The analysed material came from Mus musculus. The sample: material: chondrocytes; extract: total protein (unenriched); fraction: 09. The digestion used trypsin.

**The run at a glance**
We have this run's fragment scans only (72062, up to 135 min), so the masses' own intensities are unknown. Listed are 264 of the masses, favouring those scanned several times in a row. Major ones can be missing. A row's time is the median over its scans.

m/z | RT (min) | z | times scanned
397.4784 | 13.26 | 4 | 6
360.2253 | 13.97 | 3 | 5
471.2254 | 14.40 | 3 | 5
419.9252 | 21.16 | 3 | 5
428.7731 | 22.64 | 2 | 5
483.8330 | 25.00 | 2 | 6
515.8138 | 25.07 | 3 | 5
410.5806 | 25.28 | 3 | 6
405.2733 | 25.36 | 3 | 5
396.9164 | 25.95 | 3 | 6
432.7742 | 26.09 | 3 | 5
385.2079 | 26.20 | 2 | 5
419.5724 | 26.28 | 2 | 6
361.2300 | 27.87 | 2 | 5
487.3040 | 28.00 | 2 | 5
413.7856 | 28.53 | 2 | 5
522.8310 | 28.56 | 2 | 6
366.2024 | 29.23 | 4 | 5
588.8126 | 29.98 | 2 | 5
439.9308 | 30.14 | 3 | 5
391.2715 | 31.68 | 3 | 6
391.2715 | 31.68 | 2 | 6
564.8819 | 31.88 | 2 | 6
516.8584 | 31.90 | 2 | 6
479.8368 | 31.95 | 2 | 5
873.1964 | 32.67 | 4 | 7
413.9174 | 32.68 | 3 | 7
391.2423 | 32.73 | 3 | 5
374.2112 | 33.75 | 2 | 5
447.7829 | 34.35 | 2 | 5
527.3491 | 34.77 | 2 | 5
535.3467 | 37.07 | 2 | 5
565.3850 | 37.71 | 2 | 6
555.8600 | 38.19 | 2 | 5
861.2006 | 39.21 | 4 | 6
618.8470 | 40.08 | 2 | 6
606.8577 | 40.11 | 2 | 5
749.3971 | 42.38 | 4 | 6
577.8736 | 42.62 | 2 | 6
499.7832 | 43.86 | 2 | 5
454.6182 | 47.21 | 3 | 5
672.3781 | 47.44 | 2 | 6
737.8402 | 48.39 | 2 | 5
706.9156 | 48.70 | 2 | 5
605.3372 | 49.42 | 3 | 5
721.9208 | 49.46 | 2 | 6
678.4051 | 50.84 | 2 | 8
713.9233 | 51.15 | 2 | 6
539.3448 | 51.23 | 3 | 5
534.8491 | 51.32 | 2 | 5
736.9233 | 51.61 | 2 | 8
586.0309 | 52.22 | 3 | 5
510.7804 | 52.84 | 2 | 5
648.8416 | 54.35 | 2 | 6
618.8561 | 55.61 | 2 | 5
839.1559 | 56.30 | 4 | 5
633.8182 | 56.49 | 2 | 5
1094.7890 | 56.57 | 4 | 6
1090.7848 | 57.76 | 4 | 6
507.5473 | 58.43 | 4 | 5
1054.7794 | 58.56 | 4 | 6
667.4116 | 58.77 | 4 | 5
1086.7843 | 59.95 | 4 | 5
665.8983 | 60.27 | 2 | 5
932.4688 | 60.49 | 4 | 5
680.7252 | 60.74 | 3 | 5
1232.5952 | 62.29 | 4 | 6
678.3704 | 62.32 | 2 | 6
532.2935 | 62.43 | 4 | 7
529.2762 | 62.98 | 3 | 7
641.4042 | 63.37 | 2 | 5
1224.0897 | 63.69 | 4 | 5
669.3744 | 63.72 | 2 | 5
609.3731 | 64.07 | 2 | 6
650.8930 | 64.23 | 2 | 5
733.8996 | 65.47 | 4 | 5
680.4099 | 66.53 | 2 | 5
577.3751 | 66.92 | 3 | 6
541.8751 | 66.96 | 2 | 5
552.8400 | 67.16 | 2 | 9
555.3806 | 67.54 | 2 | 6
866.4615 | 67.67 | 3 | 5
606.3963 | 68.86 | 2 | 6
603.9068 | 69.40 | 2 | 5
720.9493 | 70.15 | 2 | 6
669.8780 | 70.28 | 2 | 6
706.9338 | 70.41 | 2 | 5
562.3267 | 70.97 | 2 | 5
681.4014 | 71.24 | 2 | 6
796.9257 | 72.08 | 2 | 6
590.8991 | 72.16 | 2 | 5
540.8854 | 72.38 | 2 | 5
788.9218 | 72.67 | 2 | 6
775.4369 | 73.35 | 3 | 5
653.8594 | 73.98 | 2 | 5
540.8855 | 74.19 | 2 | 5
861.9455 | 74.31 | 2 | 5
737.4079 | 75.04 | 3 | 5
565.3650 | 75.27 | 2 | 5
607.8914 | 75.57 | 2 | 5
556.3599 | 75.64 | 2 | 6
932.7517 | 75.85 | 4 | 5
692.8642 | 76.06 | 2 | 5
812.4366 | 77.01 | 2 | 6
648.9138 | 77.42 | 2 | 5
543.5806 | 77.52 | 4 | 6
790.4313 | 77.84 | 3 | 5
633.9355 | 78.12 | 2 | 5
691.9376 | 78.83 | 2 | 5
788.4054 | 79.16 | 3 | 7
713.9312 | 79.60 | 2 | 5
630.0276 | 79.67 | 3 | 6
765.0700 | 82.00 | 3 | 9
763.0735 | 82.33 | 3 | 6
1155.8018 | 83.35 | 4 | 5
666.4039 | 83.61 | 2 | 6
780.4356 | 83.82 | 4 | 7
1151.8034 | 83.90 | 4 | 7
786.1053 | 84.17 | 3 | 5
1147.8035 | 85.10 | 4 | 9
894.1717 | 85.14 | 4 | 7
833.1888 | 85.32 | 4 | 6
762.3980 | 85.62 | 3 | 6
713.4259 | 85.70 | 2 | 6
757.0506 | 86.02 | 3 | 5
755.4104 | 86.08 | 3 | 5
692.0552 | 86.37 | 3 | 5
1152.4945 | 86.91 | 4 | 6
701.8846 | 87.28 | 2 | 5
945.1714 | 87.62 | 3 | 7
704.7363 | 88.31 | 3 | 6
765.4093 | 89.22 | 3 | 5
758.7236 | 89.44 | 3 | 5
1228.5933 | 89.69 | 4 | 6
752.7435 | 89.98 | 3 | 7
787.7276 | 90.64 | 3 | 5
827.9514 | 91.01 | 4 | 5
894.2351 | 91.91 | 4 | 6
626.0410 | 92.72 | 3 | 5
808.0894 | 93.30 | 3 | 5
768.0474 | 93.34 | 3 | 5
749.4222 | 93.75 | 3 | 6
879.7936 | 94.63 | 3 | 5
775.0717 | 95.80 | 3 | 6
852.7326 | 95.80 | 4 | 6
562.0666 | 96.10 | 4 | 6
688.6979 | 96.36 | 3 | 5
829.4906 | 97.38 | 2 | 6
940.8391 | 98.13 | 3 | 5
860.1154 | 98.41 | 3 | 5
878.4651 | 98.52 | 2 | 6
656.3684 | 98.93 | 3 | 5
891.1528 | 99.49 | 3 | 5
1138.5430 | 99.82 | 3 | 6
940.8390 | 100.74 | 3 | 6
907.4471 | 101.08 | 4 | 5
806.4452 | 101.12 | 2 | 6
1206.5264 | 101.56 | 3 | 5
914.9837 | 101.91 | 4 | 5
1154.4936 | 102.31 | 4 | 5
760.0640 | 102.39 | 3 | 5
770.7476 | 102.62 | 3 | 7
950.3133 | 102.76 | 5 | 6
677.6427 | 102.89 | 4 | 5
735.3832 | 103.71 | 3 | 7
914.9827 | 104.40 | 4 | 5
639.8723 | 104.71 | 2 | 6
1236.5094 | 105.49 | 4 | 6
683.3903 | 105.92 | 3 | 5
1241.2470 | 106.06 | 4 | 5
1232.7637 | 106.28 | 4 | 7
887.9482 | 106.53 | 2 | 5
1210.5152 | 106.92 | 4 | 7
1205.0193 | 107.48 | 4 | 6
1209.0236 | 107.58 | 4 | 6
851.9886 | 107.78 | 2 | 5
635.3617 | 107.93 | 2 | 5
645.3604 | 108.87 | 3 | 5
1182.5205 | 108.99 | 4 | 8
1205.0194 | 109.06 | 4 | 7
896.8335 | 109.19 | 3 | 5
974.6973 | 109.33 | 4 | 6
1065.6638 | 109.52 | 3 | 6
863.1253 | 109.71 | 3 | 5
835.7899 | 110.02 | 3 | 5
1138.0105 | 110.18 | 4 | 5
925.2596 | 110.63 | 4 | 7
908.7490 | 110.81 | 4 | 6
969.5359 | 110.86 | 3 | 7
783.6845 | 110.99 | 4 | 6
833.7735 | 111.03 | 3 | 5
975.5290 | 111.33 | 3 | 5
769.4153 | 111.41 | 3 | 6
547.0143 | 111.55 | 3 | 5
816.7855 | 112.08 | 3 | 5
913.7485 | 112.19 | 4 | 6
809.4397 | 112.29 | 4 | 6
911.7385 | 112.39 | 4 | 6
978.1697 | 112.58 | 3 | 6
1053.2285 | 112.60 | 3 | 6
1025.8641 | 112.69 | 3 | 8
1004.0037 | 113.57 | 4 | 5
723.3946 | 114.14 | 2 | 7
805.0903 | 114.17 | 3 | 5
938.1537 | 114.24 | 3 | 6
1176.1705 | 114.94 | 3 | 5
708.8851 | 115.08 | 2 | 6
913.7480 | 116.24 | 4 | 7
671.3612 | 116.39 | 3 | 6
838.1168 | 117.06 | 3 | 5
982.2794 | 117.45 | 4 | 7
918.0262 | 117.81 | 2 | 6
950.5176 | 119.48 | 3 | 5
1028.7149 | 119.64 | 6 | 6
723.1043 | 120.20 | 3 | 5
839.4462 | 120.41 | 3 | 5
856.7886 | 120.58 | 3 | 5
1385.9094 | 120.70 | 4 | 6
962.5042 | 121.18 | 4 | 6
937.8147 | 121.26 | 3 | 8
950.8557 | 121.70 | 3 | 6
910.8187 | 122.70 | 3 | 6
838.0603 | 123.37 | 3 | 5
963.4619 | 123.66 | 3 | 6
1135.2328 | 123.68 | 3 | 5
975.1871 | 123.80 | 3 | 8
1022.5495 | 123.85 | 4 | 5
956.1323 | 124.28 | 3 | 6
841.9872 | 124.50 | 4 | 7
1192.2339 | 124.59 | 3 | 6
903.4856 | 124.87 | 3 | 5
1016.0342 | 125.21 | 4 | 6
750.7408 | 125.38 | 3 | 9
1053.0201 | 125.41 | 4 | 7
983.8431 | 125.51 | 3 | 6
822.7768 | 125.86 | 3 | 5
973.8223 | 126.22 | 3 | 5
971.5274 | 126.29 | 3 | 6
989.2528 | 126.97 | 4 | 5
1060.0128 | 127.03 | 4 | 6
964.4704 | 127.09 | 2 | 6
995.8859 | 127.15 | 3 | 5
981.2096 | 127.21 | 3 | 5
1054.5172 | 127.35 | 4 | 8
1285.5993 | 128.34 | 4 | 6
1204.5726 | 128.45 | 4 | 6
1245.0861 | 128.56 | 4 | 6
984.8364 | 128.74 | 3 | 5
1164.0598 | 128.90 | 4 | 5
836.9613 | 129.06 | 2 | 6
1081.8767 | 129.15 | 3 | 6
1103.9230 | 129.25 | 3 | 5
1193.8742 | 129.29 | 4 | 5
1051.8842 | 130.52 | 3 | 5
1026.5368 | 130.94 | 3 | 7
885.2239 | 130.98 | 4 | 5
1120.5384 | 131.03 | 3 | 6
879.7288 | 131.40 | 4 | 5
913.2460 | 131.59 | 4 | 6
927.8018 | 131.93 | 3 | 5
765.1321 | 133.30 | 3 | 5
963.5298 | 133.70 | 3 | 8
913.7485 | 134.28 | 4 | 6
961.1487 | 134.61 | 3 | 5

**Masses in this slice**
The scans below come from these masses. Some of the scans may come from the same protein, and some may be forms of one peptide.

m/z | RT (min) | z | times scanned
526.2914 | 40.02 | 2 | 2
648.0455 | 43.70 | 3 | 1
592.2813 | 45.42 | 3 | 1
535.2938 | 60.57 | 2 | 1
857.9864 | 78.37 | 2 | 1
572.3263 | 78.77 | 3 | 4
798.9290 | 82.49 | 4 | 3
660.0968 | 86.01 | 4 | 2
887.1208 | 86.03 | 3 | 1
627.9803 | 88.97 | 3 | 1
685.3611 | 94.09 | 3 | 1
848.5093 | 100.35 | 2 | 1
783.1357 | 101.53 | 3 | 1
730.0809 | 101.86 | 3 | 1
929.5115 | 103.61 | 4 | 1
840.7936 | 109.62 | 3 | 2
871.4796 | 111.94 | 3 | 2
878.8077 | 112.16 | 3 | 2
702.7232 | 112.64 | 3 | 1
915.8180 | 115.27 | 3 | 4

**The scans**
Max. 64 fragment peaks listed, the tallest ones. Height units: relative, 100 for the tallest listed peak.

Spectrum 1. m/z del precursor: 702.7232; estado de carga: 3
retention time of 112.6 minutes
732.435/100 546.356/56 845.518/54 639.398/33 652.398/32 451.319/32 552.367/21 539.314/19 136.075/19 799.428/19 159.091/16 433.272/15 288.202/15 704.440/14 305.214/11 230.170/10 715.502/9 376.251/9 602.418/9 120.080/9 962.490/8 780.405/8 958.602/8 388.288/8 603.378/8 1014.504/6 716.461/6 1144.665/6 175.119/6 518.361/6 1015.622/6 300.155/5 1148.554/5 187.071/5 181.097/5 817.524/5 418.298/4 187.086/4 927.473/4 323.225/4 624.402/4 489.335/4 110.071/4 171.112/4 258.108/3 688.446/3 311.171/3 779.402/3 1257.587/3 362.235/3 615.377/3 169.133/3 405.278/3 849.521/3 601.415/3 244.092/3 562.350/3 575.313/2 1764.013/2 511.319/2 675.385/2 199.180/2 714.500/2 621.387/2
Annotation:
* 732.435 = b4
* 546.356 = b3
* 845.518 = b5
* 639.398 = y3
* 451.319 = y1
* 552.367 = y2
* 136.075 = Y immonium
* 799.428 = y4
* 159.091 = W immonium
* 433.272 = b2
* 704.440 = a4
* 305.214 = tag ion
* 962.490 = y5
* 958.602 = b6
* 1144.665 = b8
* 518.361 = a3
* 1015.622 = b7
* 300.155 = LGE internal
* 1148.554 = y7
* 187.071 = GE internal
* 817.524 = a5
* 171.112 = LG internal
* 362.235 = b1
* 405.278 = a2
* 621.387 = y3-18
Possible sequences:
1) [TMTpro]-GALWILGEYC[Carbamidomethyl]STK[TMTpro] - 99%
Protein: Coatomer subunit beta (Copb1, Q9JIF7)

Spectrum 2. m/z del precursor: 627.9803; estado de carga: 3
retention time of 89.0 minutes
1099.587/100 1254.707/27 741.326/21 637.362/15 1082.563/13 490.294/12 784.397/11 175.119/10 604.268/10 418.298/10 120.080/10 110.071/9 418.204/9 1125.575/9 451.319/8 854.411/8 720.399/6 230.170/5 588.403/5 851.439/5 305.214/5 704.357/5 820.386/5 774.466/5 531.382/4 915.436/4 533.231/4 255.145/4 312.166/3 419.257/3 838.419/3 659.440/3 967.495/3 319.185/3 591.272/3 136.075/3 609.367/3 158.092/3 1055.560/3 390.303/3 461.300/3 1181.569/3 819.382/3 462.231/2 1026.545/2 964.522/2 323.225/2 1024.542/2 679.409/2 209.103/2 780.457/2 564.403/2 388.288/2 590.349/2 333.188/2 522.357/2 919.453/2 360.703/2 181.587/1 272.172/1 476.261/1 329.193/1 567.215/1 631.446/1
Annotation:
* 741.326 = y6
* 637.362 = b3
* 490.294 = b2
* 784.397 = b4
* 175.119 = y1
* 604.268 = y5
* 120.080 = F immonium
* 110.071 = H immonium
* 418.204 = y3
* 854.411 = y7
* 720.399 = b4-64
* 851.439 = b5-64
* 305.214 = tag ion
* 915.436 = b5
* 533.231 = y4
* 419.257 = b1
* 967.495 = y8
* 609.367 = a3
* 158.092 = y1-17
* 1181.569 = y10-64
* 964.522 = b6-64
Possible sequences:
1) [TMTpro]-NAFM[Oxidation]MLIHADQDR - 95%
Protein: Coatomer subunit beta (Copb1, Q9JIF7)
Likely co-fragmented peptide: [TMTpro]-ILGADTSVDLEETGR/3 at m/z 627.34, with y3 333.188, y4 462.231, b2 531.382, b3 588.403, y5 591.272, b4 659.440, y6 704.357, b5 774.466, y7 819.382

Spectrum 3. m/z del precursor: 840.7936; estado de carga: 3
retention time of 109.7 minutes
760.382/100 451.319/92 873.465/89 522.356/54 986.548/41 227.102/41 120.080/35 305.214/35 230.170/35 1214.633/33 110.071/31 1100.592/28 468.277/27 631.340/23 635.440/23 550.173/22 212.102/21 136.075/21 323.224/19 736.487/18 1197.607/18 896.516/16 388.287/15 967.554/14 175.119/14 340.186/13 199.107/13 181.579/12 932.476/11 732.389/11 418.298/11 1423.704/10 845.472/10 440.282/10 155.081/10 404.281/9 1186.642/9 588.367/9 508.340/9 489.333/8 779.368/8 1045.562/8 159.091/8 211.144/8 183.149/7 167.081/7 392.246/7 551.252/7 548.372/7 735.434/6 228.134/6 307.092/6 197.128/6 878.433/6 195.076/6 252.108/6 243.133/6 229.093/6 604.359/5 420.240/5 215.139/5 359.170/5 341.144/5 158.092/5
Annotation:
* 760.382 = b3
* 451.319 = y1
* 873.465 = b4
* 522.356 = y2
* 986.548 = b5
* 227.102 = PE internal
* 305.214 = tag ion
* 1214.633 = b7
* 1100.592 = b6
* 468.277 = b1
* 631.340 = b2
* 635.440 = y3
* 212.102 = NP internal
* 136.075 = Y immonium
* 736.487 = y4
* 1197.607 = b7-17
* 896.516 = y5
* 967.554 = y6
* 340.186 = PEL internal
* 199.107 = PE-28 internal
* 732.389 = a3
* 1423.704 = b9-17
* 845.472 = a4
* 440.282 = a1
* 1186.642 = a7
* 228.134 = LN internal
* 197.128 = TL-18 internal
* 243.133 = EI internal
* 229.093 = NN internal
* 215.139 = TL internal
* 341.144 = NPE internal
Possible sequences:
1) [TMTpro]-YYEILNNPELAC[Carbamidomethyl]TLAK[TMTpro] - 99%
Protein: 14-3-3 protein theta (Ywhaq, P68254)

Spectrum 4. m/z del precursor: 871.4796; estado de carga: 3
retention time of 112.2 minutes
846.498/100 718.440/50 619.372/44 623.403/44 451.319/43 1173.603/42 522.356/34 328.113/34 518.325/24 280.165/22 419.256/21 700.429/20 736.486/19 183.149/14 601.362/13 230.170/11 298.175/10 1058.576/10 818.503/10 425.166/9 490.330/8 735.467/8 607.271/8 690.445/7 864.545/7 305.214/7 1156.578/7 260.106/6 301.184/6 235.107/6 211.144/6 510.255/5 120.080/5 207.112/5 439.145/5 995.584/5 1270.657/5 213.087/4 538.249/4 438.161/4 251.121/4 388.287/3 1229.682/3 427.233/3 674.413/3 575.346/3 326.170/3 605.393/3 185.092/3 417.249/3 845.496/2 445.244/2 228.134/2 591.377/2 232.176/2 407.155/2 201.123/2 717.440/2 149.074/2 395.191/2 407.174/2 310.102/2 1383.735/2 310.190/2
Annotation:
* 846.498 = b5
* 718.440 = b4
* 619.372 = b3
* 623.403 = y3
* 451.319 = y1
* 1173.603 = b8
* 522.356 = y2
* 328.113 = PDD internal
* 518.325 = b2
* 280.165 = PIS-18 internal
* 419.256 = b1
* 700.429 = b4-18
* 736.486 = y4
* 183.149 = PI-28 internal
* 601.362 = b3-18
* 298.175 = PIS internal
* 1058.576 = b7
* 818.503 = a5
* 425.166 = PDDP internal
* 490.330 = a2
* 690.445 = a4
* 864.545 = y5
* 305.214 = tag ion
* 1156.578 = b8-17
* 260.106 = MQ internal
* 235.107 = SF internal
* 211.144 = PI internal
* 120.080 = F immonium
* 207.112 = SF-28 internal
* 995.584 = y6
* 1270.657 = b9
* 213.087 = PD internal
* 538.249 = PDDPI internal
* 1229.682 = y8
* 326.170 = DPI internal
* 605.393 = y3-18
* 185.092 = PD-28 internal
* 445.244 = PISF internal
* 228.134 = VQ internal
* 591.377 = a3
* 201.123 = VT internal
* 407.174 = FMQ internal
* 1383.735 = b10
Possible sequences:
1) [TMTpro]-NVTVQPDDPISFMQLTAK[TMTpro] - 99%
Protein: Coatomer subunit beta (Copb1, Q9JIF7)

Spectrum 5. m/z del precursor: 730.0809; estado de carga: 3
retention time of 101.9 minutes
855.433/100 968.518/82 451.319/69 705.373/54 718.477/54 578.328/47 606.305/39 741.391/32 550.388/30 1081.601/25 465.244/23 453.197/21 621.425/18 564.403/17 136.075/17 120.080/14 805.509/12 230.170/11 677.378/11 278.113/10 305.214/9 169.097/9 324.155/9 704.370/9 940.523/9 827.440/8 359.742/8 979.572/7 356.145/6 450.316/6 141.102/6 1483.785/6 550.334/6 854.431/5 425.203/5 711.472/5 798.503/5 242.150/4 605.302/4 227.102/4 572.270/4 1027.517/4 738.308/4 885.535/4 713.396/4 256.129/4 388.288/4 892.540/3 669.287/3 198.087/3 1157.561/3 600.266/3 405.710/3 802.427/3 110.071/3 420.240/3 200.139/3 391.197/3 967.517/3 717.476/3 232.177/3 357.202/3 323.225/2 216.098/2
Annotation:
* 855.433 = b4
* 968.518 = b5
* 451.319 = y1
* 718.477 = y4
* 578.328 = b2
* 741.391 = b3
* 550.388 = y2
* 1081.601 = b6
* 465.244 = b1
* 621.425 = y3
* 136.075 = Y immonium
* 805.509 = y5
* 278.113 = YN internal
* 305.214 = tag ion
* 169.097 = PA internal
* 940.523 = a5
* 827.440 = a4
* 359.742 = y4^2
* 979.572 = y7
* 141.102 = PA-28 internal
* 550.334 = a2
* 242.150 = LQ internal
* 713.396 = a3
* 256.129 = SPA internal
* 892.540 = y6
* 198.087 = QS-18 internal
* 391.197 = IYN internal
* 216.098 = QS internal
Possible sequences:
1) [TMTpro]-C[Carbamidomethyl]IYNLLQSSSPAVK[TMTpro] - 99%
Protein: Coatomer subunit beta (Copb1, Q9JIF7)
Likely co-fragmented peptide: [TMTpro]-DGEVPPEEFSSFIK[TMTpro]/3 at m/z 730.39, with y2 564.403, b3 606.305, b4 705.373, y3 711.472, y4 798.503, b5 802.427, y5 885.535, b8 1157.561

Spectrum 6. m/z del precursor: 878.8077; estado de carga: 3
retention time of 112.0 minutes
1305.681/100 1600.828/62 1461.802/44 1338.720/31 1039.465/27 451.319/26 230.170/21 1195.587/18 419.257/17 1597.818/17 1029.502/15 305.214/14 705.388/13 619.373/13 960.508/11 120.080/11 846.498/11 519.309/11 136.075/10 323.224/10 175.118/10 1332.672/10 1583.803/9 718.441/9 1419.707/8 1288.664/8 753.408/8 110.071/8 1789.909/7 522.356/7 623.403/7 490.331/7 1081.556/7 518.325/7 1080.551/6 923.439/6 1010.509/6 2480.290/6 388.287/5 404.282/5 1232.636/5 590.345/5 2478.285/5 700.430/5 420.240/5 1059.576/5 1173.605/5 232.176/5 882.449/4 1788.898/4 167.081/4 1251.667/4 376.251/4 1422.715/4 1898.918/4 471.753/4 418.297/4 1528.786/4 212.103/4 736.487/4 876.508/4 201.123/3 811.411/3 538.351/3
Relative to scan 4, this peptide measures about 21.98 Da heavier. The peaks in common include scan 4's b2, b3, b4, b5, y1, y2, y3 and y4. Moved by the same mass: scan 4's b7 to 1080.551, b8 to 1195.587.
Annotation:
* 451.319 = y1
* 1195.587 = b8
* 419.257 = b1
* 305.214 = tag ion
* 619.373 = b3
* 120.080 = F immonium
* 846.498 = b5
* 718.441 = b4
* 1789.909 = y13 iso1
* 522.356 = y2
* 623.403 = y3
* 490.331 = a2
* 1081.556 = b7 iso1
* 518.325 = b2
* 1080.551 = b7
* 700.430 = b4-18
* 1788.898 = y13
* 1898.918 = b14
* 736.487 = y4
Possible sequences:
1) [TMTpro]-NVTVQPDDPISFMQLTAK[TMTpro] with a sodium ion in place of a proton (+21.982 Da) (unlocalised) - 90%
Protein: Coatomer subunit beta (Copb1, Q9JIF7)

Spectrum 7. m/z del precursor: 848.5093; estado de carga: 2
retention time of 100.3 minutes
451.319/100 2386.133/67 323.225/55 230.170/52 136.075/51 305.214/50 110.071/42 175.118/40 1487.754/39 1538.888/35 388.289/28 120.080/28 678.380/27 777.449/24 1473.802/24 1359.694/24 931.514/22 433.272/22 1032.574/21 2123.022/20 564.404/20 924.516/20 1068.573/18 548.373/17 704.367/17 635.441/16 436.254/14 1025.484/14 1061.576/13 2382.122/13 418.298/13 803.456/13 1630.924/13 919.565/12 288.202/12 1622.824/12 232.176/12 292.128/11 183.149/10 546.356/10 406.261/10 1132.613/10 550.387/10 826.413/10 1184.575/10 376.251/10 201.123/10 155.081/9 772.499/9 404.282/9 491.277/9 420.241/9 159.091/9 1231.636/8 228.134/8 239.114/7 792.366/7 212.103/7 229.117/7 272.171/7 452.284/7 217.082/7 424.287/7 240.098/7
Annotation:
* 451.319 = y1
* 305.214 = tag ion
* 110.071 = H immonium
* 120.080 = F immonium
* 678.380 = b3
* 777.449 = b4
* 564.404 = y2
* 924.516 = b5
* 635.441 = y3
* 436.254 = b1
* 1061.576 = b6
* 919.565 = y5
* 1132.613 = b7
* 772.499 = y4
Possible sequences:
1) [TMTpro]-MLEVFHAIK[TMTpro] - 99%
Protein: Coatomer subunit beta (Copb1, Q9JIF7)

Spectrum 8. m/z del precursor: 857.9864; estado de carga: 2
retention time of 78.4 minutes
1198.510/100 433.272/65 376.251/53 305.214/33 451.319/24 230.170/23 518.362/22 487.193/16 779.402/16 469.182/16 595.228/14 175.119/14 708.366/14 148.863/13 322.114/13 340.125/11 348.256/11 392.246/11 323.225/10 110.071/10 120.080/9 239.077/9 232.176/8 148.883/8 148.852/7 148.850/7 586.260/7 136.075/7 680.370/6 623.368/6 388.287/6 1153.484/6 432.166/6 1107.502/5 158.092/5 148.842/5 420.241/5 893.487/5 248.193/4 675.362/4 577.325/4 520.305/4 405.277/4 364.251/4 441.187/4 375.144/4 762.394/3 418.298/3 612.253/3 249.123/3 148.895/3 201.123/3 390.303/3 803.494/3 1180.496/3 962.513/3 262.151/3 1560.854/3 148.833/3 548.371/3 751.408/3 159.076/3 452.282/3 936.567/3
Annotation:
* 305.214 = tag ion
* 451.319 = y1
* 779.402 = b5
* 708.366 = b4
* 392.246 = b1
* 680.370 = a4
* 623.368 = y3
* 577.325 = b3
* 520.305 = b2
* 364.251 = a1
* 751.408 = a5
* 936.567 = y6
Possible sequences:
1) [TMTpro]-SQGMALSLGDK[TMTpro] - 90%
Protein: Coatomer subunit beta (Copb1, Q9JIF7)

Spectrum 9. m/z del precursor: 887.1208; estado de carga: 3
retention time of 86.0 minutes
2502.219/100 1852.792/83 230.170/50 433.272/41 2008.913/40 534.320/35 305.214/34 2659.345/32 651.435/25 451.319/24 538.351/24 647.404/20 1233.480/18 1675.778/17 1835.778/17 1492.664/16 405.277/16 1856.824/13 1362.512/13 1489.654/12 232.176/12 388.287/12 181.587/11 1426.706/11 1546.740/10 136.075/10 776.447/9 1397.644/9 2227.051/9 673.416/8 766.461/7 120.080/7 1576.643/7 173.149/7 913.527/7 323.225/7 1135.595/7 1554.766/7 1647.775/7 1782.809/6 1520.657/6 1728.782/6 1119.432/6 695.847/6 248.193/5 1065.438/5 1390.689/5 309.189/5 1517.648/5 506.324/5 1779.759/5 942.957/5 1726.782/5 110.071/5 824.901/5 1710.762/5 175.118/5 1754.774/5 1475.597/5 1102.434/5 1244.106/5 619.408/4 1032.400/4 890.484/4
Annotation:
* 433.272 = b1
* 2008.913 = b15
* 534.320 = b2
* 305.214 = tag ion
* 2659.345 = parent
* 651.435 = y3
* 451.319 = y1
* 538.351 = y2
* 647.404 = b3
* 1675.778 = b12
* 405.277 = a1
* 1426.706 = y9
* 136.075 = Y immonium
* 776.447 = b4
* 766.461 = y4
* 120.080 = F immonium
* 913.527 = y5
* 1135.595 = y7
* 1554.766 = y11
* 506.324 = a2
* 619.408 = a3
* 890.484 = b5
Possible sequences:
1) [TMTpro]-QTIENSQGAYQEAFDISK[TMTpro] with a sodium ion in place of a proton (+21.982 Da); the site is not settled - 90%
Protein: 14-3-3 protein theta (Ywhaq, P68254)

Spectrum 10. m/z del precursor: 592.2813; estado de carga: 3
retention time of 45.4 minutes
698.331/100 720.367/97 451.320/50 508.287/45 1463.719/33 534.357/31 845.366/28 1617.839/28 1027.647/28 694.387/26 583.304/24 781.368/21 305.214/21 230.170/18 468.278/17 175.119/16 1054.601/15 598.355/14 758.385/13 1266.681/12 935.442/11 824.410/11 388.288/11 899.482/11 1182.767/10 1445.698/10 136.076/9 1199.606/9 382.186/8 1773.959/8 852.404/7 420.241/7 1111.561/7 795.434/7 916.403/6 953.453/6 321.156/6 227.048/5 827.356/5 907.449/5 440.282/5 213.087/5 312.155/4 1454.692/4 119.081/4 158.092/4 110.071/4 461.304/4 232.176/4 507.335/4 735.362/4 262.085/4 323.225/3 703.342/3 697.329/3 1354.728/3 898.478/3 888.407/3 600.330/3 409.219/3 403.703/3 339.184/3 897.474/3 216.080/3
Annotation:
* 698.331 = b3
* 451.320 = y1
* 534.357 = y2-64
* 845.366 = b4
* 694.387 = y3-64
* 583.304 = b2
* 781.368 = b4-64
* 305.214 = tag ion
* 468.278 = b1
* 598.355 = y2
* 758.385 = y3
* 136.076 = Y immonium
* 852.404 = b5-64
* 795.434 = y4-64
* 916.403 = b5
* 953.453 = b6-64
* 827.356 = b4-18
* 440.282 = a1
* 888.407 = a5
Possible sequences:
1) [TMTpro]-YDDM[Oxidation]ATC[Carbamidomethyl]M[Oxidation]K[TMTpro] - 99%
Protein: 14-3-3 protein theta (Ywhaq, P68254)

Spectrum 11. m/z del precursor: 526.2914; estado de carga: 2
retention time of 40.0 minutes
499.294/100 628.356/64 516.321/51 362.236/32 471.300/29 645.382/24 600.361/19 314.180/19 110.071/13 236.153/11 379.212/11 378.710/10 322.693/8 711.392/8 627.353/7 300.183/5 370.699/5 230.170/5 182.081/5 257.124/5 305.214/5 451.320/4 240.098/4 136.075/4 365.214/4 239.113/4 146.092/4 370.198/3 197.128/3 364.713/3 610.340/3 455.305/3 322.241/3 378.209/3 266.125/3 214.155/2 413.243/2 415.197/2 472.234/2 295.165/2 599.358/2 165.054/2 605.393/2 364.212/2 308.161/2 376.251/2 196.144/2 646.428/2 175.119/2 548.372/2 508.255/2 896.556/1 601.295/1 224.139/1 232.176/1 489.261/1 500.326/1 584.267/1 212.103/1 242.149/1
Annotation: no ion series assigned
Possible sequences: unknown

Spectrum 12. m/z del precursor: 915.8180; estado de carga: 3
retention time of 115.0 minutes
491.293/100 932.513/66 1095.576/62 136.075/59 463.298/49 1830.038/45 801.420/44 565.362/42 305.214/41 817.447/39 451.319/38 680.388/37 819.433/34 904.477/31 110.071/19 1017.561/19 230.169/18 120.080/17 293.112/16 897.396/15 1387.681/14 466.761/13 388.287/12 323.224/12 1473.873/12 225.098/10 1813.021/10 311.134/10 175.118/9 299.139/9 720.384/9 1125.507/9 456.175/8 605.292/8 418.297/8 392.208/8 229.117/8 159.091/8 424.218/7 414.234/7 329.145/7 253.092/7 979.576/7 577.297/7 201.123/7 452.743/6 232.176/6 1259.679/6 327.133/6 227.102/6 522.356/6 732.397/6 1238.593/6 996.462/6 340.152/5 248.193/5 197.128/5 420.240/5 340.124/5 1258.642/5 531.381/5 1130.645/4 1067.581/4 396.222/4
Annotation:
* 491.293 = b1
* 932.513 = b6
* 1095.576 = b7
* 136.075 = Y immonium
* 463.298 = a1
* 801.420 = b5-18
* 565.362 = y2
* 305.214 = tag ion
* 817.447 = y4
* 451.319 = y1
* 680.388 = y3
* 819.433 = b5
* 904.477 = y5
* 110.071 = H immonium
* 1017.561 = y6
* 293.112 = YE internal
* 1387.681 = b9
* 225.098 = SH internal
* 299.139 = YY-28 internal
* 456.175 = YYE internal
* 605.292 = PGSSLY internal
* 229.117 = EV internal
* 159.091 = W immonium
* 329.145 = PGSS internal
* 253.092 = HD internal
* 201.123 = SL internal
* 452.743 = y5^2
* 1259.679 = y8
* 327.133 = YY internal
* 732.397 = b4
* 340.124 = SHD internal
* 1258.642 = b8
* 1130.645 = y7
* 1067.581 = a7
Possible sequences:
1) [TMTpro]-WPGSSLYYEVEILSHDNK[TMTpro] - 99%
Protein: Delta(14)-sterol reductase LBR (Lbr, Q3U9G9)

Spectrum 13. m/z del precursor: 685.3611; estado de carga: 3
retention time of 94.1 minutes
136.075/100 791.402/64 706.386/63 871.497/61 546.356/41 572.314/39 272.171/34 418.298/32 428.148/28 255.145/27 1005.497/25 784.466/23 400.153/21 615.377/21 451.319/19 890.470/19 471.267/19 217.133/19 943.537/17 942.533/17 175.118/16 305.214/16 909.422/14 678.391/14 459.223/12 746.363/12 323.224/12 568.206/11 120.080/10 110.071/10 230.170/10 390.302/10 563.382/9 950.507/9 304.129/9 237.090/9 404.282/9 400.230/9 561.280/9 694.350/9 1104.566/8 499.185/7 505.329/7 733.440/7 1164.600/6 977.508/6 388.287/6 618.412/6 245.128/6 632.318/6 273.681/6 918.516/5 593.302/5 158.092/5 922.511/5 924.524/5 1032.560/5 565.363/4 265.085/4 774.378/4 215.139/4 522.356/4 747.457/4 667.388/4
Annotation:
* 136.075 = Y immonium
* 791.402 = y7
* 706.386 = b3
* 546.356 = b2
* 272.171 = y2
* 418.298 = b1
* 255.145 = y2-17
* 1005.497 = y9
* 890.470 = y8
* 217.133 = PF-28 internal
* 175.118 = y1
* 305.214 = tag ion
* 678.391 = a3
* 459.223 = PFVD internal
* 120.080 = F immonium
* 390.302 = a1
* 950.507 = b5
* 694.350 = y6
* 1104.566 = y10
* 1164.600 = b7
* 245.128 = PF internal
* 593.302 = y5
* 158.092 = y1-17
* 922.511 = a5
* 774.378 = y7-17
Possible sequences:
1) [TMTpro]-LQC[Carbamidomethyl]PFVDVPTGTYPR - 99%
Protein: Rho GTPase-activating protein 5 (Arhgap5, P97393)

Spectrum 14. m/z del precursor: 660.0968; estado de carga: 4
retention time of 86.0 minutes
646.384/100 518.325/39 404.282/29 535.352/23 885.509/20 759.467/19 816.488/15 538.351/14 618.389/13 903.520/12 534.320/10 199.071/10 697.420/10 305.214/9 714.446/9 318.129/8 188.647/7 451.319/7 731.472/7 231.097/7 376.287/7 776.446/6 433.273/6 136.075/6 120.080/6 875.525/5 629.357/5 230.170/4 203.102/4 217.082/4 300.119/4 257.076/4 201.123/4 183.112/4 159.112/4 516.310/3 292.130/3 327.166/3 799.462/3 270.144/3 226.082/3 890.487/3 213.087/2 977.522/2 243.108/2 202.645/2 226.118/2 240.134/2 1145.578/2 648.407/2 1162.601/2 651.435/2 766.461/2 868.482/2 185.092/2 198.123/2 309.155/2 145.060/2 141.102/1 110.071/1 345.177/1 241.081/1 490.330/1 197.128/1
Relative to scan 9, the neutral mass is about 21.98 Da lighter. The peaks in common include that scan's b1, b2, b4, b5, y1, y2, y3 and y4.
Annotation:
* 538.351 = y2
* 534.320 = b2
* 305.214 = tag ion
* 451.319 = y1
* 776.446 = b4
* 433.273 = b1
* 136.075 = Y immonium
* 120.080 = F immonium
* 516.310 = b2-18
* 890.487 = b5
* 977.522 = b6
* 1145.578 = b8-17
* 1162.601 = b8
* 651.435 = y3
* 766.461 = y4
Possible sequences:
1) [TMTpro]-QTIENSQGAYQEAFDISK[TMTpro] - 90%
Protein: 14-3-3 protein theta (Ywhaq, P68254)

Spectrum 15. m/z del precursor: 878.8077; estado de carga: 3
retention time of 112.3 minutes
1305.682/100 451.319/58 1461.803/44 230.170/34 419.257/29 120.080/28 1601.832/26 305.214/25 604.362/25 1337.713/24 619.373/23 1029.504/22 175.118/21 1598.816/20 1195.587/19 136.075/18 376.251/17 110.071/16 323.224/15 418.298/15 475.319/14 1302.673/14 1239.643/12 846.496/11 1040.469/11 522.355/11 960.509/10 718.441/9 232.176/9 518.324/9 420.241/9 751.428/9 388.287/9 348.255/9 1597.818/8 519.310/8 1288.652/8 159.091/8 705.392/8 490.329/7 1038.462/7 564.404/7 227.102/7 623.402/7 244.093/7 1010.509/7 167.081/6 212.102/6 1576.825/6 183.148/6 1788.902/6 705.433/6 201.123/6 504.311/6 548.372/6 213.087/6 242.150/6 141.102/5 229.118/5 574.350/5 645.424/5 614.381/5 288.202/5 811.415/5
The same precursor as scan 6 and at about the same time. A modification may sit on another residue here, which would move the fragments between the two sites. Recurring here: scan 6's b3, b4, b5, b8, y1, y2, y3 and y13.
Annotation:
* 451.319 = y1
* 419.257 = b1
* 120.080 = F immonium
* 305.214 = tag ion
* 619.373 = b3
* 1195.587 = b8
* 846.496 = b5
* 522.355 = y2
* 718.441 = b4
* 518.324 = b2
* 490.329 = a2
* 623.402 = y3
* 1576.825 = y11
* 1788.902 = y13
Possible sequences:
1) [TMTpro]-NVTVQPDDPISFMQLTAK[TMTpro] + a sodium ion in place of a proton (+21.982 Da) (site open) - 90%
Protein: Coatomer subunit beta (Copb1, Q9JIF7)

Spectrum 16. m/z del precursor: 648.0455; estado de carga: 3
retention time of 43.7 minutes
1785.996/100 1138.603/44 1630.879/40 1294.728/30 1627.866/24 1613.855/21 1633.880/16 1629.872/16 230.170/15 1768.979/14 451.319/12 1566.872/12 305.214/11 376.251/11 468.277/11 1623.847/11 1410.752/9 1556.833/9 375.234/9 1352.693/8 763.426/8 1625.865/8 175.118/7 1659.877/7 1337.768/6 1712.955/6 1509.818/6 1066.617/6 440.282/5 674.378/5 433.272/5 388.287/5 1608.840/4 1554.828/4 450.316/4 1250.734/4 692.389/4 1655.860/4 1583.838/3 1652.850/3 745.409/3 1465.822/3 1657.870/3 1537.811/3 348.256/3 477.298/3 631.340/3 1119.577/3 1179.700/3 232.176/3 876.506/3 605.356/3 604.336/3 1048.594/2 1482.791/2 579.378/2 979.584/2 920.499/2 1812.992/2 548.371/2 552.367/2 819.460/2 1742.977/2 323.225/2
Annotation:
* 451.319 = y1
* 1566.872 = y12
* 305.214 = tag ion
* 376.251 = b1
* 763.426 = b5
* 1337.768 = y10
* 1066.617 = y7
* 674.378 = b4-18
* 1250.734 = y9
* 692.389 = b4
* 745.409 = b5-18
* 1465.822 = y11
* 348.256 = a1
* 477.298 = b2
* 1179.700 = y8
* 876.506 = b6
* 605.356 = b3
* 979.584 = y6
* 552.367 = y2
Possible sequences:
1) [TMTpro]-ATQSALSSSRPTK[TMTpro] - 99%
Protein: Coatomer subunit beta (Copb1, Q9JIF7)

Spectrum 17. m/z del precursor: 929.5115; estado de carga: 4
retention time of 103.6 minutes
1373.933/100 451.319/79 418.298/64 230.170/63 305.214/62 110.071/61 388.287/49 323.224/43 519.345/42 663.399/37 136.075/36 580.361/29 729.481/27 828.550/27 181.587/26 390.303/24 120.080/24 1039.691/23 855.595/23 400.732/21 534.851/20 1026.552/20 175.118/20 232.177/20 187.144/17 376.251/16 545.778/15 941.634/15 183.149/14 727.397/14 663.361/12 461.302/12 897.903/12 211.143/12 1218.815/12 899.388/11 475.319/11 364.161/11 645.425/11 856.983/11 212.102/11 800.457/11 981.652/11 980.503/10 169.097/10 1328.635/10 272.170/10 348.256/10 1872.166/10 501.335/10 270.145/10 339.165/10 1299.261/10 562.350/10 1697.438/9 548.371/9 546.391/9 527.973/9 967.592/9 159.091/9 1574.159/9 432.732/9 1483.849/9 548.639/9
Annotation:
* 1373.933 = b7
* 451.319 = y1
* 418.298 = b1
* 305.214 = tag ion
* 110.071 = H immonium
* 519.345 = b2
* 663.399 = y3-64
* 136.075 = Y immonium
* 580.361 = y2
* 729.481 = b4
* 828.550 = b5
* 390.303 = a1
* 120.080 = F immonium
* 855.595 = PLVLK[TMTpro] internal
* 400.732 = y4-64^2
* 1026.552 = y6-64
* 545.778 = y6^2
* 941.634 = b6
* 183.149 = PL-28 internal
* 727.397 = y3
* 211.143 = PL internal
* 364.161 = PEH internal
* 800.457 = y4-64
* 501.335 = b2-18
* 562.350 = y2-18
* 546.391 = LK[TMTpro] internal
* 432.732 = y4^2
Possible sequences:
1) [TMTpro]-LTPLVLK[TMTpro]PFGNSVSVYN[Deamidated]GEPEHM[Oxidation]EK[TMTpro] - 60%
2) [TMTpro]-LTPLVLK[TMTpro]PFGN[Deamidated]SVSVYNGEPEHM[Oxidation]EK[TMTpro] - 25%
Protein: Delta(14)-sterol reductase LBR (Lbr, Q3U9G9)

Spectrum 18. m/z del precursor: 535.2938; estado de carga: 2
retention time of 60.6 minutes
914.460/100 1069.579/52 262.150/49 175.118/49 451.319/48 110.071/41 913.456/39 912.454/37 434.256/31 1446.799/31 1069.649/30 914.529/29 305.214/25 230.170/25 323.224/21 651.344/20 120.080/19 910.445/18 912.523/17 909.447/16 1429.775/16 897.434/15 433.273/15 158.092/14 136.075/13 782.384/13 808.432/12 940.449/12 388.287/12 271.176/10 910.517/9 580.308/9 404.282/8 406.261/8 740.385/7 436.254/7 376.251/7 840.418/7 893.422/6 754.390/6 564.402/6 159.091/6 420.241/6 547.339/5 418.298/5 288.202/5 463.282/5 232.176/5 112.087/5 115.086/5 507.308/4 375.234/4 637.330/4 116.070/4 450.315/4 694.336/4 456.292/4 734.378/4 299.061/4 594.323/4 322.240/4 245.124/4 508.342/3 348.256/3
Annotation:
* 1069.579 = parent
* 175.118 = y1
* 305.214 = tag ion
* 651.344 = b4
* 158.092 = y1-17
* 782.384 = b5
* 271.176 = y2-17
* 376.251 = b1
* 754.390 = a5
* 288.202 = y2
* 463.282 = b2
* 112.087 = R-17 immonium
* 694.336 = y6
* 594.323 = b3
* 348.256 = a1
Possible sequences:
1) [TMTpro]-ASMGMLR - 90%
Protein: Rho GTPase-activating protein 5 (Arhgap5, P97393)

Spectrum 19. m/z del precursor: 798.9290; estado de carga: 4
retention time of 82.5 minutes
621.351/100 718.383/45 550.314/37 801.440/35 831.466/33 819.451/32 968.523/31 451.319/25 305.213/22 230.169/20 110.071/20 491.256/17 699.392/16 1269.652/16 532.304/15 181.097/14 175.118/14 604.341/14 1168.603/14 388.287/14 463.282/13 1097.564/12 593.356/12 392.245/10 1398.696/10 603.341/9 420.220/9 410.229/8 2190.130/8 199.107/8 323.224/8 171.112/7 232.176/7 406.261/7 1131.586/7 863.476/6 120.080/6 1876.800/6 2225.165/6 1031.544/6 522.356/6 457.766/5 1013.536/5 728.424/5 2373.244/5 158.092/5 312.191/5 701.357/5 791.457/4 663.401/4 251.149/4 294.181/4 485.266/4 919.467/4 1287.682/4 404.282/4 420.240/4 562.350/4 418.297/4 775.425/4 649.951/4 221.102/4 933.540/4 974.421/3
Annotation:
* 621.351 = b4
* 718.383 = y7
* 550.314 = b3
* 801.440 = b6-18
* 831.466 = y8
* 819.451 = b6
* 968.523 = y9
* 305.213 = tag ion
* 110.071 = H immonium
* 491.256 = y5
* 1269.652 = y12
* 532.304 = b3-18
* 181.097 = PT-18 internal
* 175.118 = y1
* 604.341 = y6
* 1168.603 = y11
* 463.282 = b2
* 1097.564 = y10
* 593.356 = a4
* 392.245 = b1
* 1398.696 = y13
* 603.341 = b4-18
* 420.220 = y4
* 2190.130 = y17
* 199.107 = PT internal
* 171.112 = PT-28 internal
* 2225.165 = b16
* 158.092 = y1-17
* 312.191 = PTL internal
* 701.357 = y7-17
* 791.457 = a6
* 663.401 = TEK[TMTpro] internal
* 251.149 = HL internal
* 294.181 = PTL-18 internal
* 562.350 = EK[TMTpro] internal
Possible sequences:
1) [TMTpro]-SASAPTLAETEK[TMTpro]ETAEHLNLAGTSR - 99%
Protein: a variant or close relative of Liprin-beta-1 (Ppfibp1, Q8C8U0)

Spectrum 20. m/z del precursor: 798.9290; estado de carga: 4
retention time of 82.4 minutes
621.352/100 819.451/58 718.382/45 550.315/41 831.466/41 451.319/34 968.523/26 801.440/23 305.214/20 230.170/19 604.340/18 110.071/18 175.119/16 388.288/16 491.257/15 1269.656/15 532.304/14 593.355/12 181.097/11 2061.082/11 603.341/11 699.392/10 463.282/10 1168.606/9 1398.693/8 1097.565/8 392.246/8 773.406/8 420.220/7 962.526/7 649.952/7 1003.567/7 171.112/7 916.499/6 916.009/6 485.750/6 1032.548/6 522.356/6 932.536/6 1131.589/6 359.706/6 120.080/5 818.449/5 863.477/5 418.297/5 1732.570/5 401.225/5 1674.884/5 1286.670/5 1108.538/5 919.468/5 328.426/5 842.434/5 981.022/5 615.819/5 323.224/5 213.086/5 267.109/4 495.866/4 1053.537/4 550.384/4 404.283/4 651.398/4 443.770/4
Same precursor as scan 19 and at about the same time. Shared peaks include that scan's y6, y7, y8, y9, y10, y11, y12 and y13.
Annotation:
* 621.352 = b4
* 819.451 = b6
* 718.382 = y7
* 550.315 = b3
* 831.466 = y8
* 968.523 = y9
* 801.440 = b6-18
* 305.214 = tag ion
* 604.340 = y6
* 110.071 = H immonium
* 175.119 = y1
* 491.257 = y5
* 1269.656 = y12
* 532.304 = b3-18
* 593.355 = a4
* 2061.082 = y16
* 603.341 = b4-18
* 463.282 = b2
* 1168.606 = y11
* 1398.693 = y13
* 1097.565 = y10
* 392.246 = b1
* 420.220 = y4
* 962.526 = b13^2
* 1003.567 = b8
* 916.009 = y14^2
* 932.536 = b7
* 1286.670 = y21^2
* 267.109 = EH internal
Possible sequences:
1) [TMTpro]-SASAPTLAETEK[TMTpro]ETAEHLNLAGTSR - 99%
Protein: a variant or close relative of Liprin-beta-1 (Ppfibp1, Q8C8U0)

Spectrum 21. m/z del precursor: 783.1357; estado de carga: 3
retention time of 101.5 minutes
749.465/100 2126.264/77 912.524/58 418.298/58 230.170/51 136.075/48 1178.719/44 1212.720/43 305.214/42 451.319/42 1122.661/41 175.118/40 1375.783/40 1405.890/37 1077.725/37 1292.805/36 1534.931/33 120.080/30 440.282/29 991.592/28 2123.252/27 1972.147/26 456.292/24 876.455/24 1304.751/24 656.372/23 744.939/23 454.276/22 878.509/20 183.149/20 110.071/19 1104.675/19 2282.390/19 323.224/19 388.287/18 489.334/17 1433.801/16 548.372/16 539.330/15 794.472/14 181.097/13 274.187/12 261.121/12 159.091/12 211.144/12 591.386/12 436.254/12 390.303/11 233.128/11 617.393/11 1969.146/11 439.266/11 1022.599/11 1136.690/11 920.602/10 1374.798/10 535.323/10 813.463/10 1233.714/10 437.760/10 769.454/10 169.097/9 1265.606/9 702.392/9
Annotation:
* 749.465 = y7-64
* 418.298 = b1
* 305.214 = tag ion
* 175.118 = y1
* 1405.890 = b7
* 1292.805 = b6
* 1534.931 = b8
* 991.592 = y9-64
* 456.292 = y4
* 1304.751 = y12-64
* 878.509 = y8-64
* 1104.675 = y10-64
* 1433.801 = y13-64
* 539.330 = y5-64
* 390.303 = a1
* 439.266 = y4-17
* 813.463 = y7
* 1233.714 = y11-64
Possible sequences:
1) [TMTpro]-LK[TMTpro]EAELLEPLM[Oxidation]PAIR - 90%
Protein: Coatomer subunit beta (Copb1, Q9JIF7)

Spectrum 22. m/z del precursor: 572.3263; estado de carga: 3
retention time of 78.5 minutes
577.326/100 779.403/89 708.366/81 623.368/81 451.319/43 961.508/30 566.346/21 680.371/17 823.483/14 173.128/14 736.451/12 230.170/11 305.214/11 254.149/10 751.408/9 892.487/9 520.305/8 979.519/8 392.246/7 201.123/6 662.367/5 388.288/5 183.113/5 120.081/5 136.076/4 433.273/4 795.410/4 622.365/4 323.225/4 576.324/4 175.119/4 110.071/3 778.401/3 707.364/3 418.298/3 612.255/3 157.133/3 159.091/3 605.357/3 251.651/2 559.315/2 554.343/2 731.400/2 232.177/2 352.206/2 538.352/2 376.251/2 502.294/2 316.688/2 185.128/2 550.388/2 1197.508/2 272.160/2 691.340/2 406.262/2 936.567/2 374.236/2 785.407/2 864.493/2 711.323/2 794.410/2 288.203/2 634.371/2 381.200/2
Same neutral mass as scan 8, at another charge and at about the same time. The peaks in common include scan 8's b1, b2, b3, b4, b5, y1, y3 and y6.
Annotation:
* 577.326 = b3
* 779.403 = b5
* 708.366 = b4
* 623.368 = y3
* 451.319 = y1
* 961.508 = b7-18
* 566.346 = y2
* 680.371 = a4
* 823.483 = y5
* 173.128 = LS-28 internal
* 736.451 = y4
* 305.214 = tag ion
* 254.149 = ALS-18 internal
* 751.408 = a5
* 892.487 = b6
* 520.305 = b2
* 979.519 = b7
* 392.246 = b1
* 201.123 = LS internal
* 662.367 = y10^2
* 183.113 = LS-18 internal
* 157.133 = AL-28 internal
* 605.357 = y3-18
* 559.315 = b3-18
* 502.294 = b2-18
* 185.128 = AL internal
* 272.160 = ALS internal
* 691.340 = b4-17
* 936.567 = y6
* 864.493 = a6
Possible sequences:
1) [TMTpro]-SQGMALSLGDK[TMTpro] - 99%
Protein: Coatomer subunit beta (Copb1, Q9JIF7)

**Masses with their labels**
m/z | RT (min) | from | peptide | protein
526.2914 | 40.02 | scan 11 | no label | -
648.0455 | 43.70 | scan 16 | [TMTpro]-ATQSALSSSRPTK[TMTpro] | Copb1
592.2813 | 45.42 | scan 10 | [TMTpro]-YDDM[Oxidation]ATC[Carbamidomethyl]M[Oxidation]K[TMTpro] | Ywhaq
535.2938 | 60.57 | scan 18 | [TMTpro]-ASMGMLR | Arhgap5
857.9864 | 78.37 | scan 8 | [TMTpro]-SQGMALSLGDK[TMTpro] | Copb1
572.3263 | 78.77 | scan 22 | [TMTpro]-SQGMALSLGDK[TMTpro] | Copb1
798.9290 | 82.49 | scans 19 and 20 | [TMTpro]-SASAPTLAETEK[TMTpro]ETAEHLNLAGTSR | a variant or close relative of Ppfibp1
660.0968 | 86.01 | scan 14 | [TMTpro]-QTIENSQGAYQEAFDISK[TMTpro] | Ywhaq
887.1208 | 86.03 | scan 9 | [TMTpro]-QTIENSQGAYQEAFDISK[TMTpro] plus a sodium ion in place of a proton (+21.982 Da), site not determined | Ywhaq
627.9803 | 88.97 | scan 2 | [TMTpro]-NAFM[Oxidation]MLIHADQDR | Copb1
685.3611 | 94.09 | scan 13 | [TMTpro]-LQC[Carbamidomethyl]PFVDVPTGTYPR | Arhgap5
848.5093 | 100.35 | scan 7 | [TMTpro]-MLEVFHAIK[TMTpro] | Copb1
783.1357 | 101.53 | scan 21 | [TMTpro]-LK[TMTpro]EAELLEPLM[Oxidation]PAIR | Copb1
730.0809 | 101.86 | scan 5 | [TMTpro]-C[Carbamidomethyl]IYNLLQSSSPAVK[TMTpro] | Copb1
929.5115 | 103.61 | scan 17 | [TMTpro]-LTPLVLK[TMTpro]PFGNSVSVYN[Deamidated]GEPEHM[Oxidation]EK[TMTpro] (uncertain) | Lbr
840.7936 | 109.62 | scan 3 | [TMTpro]-YYEILNNPELAC[Carbamidomethyl]TLAK[TMTpro] | Ywhaq
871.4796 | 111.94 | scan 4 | [TMTpro]-NVTVQPDDPISFMQLTAK[TMTpro] | Copb1
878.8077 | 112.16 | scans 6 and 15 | [TMTpro]-NVTVQPDDPISFMQLTAK[TMTpro] and a sodium ion in place of a proton (+21.982 Da), position not fixed by the fragments | Copb1
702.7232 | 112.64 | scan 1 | [TMTpro]-GALWILGEYC[Carbamidomethyl]STK[TMTpro] | Copb1
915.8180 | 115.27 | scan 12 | [TMTpro]-WPGSSLYYEVEILSHDNK[TMTpro] | Lbr

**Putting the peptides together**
- Scans 1, 2, 4, 5, 6, 7, 8, 15, 16, 21 and 22: 8 peptides of Coatomer subunit beta (Copb1, Q9JIF7). These scans cover residues 127-141, 192-204, 248-261, 442-450, 457-469, 522-534, 662-679 and 933-943 of its 953 residues.
- Scans 3, 9, 10 and 14: 3 peptides of 14-3-3 protein theta (Ywhaq, P68254). These scans cover residues 19-27, 140-157 and 178-193 of its 245 residues.
- Scans 12 and 17: 2 peptides of Delta(14)-sterol reductase LBR (Lbr, Q3U9G9). These scans cover residues 16-33 and 127-151 of its 626 residues.
- Scans 13 and 18: 2 peptides of Rho GTPase-activating protein 5 (Arhgap5, P97393). These scans cover residues 725-739 and 861-867 of its 1503 residues.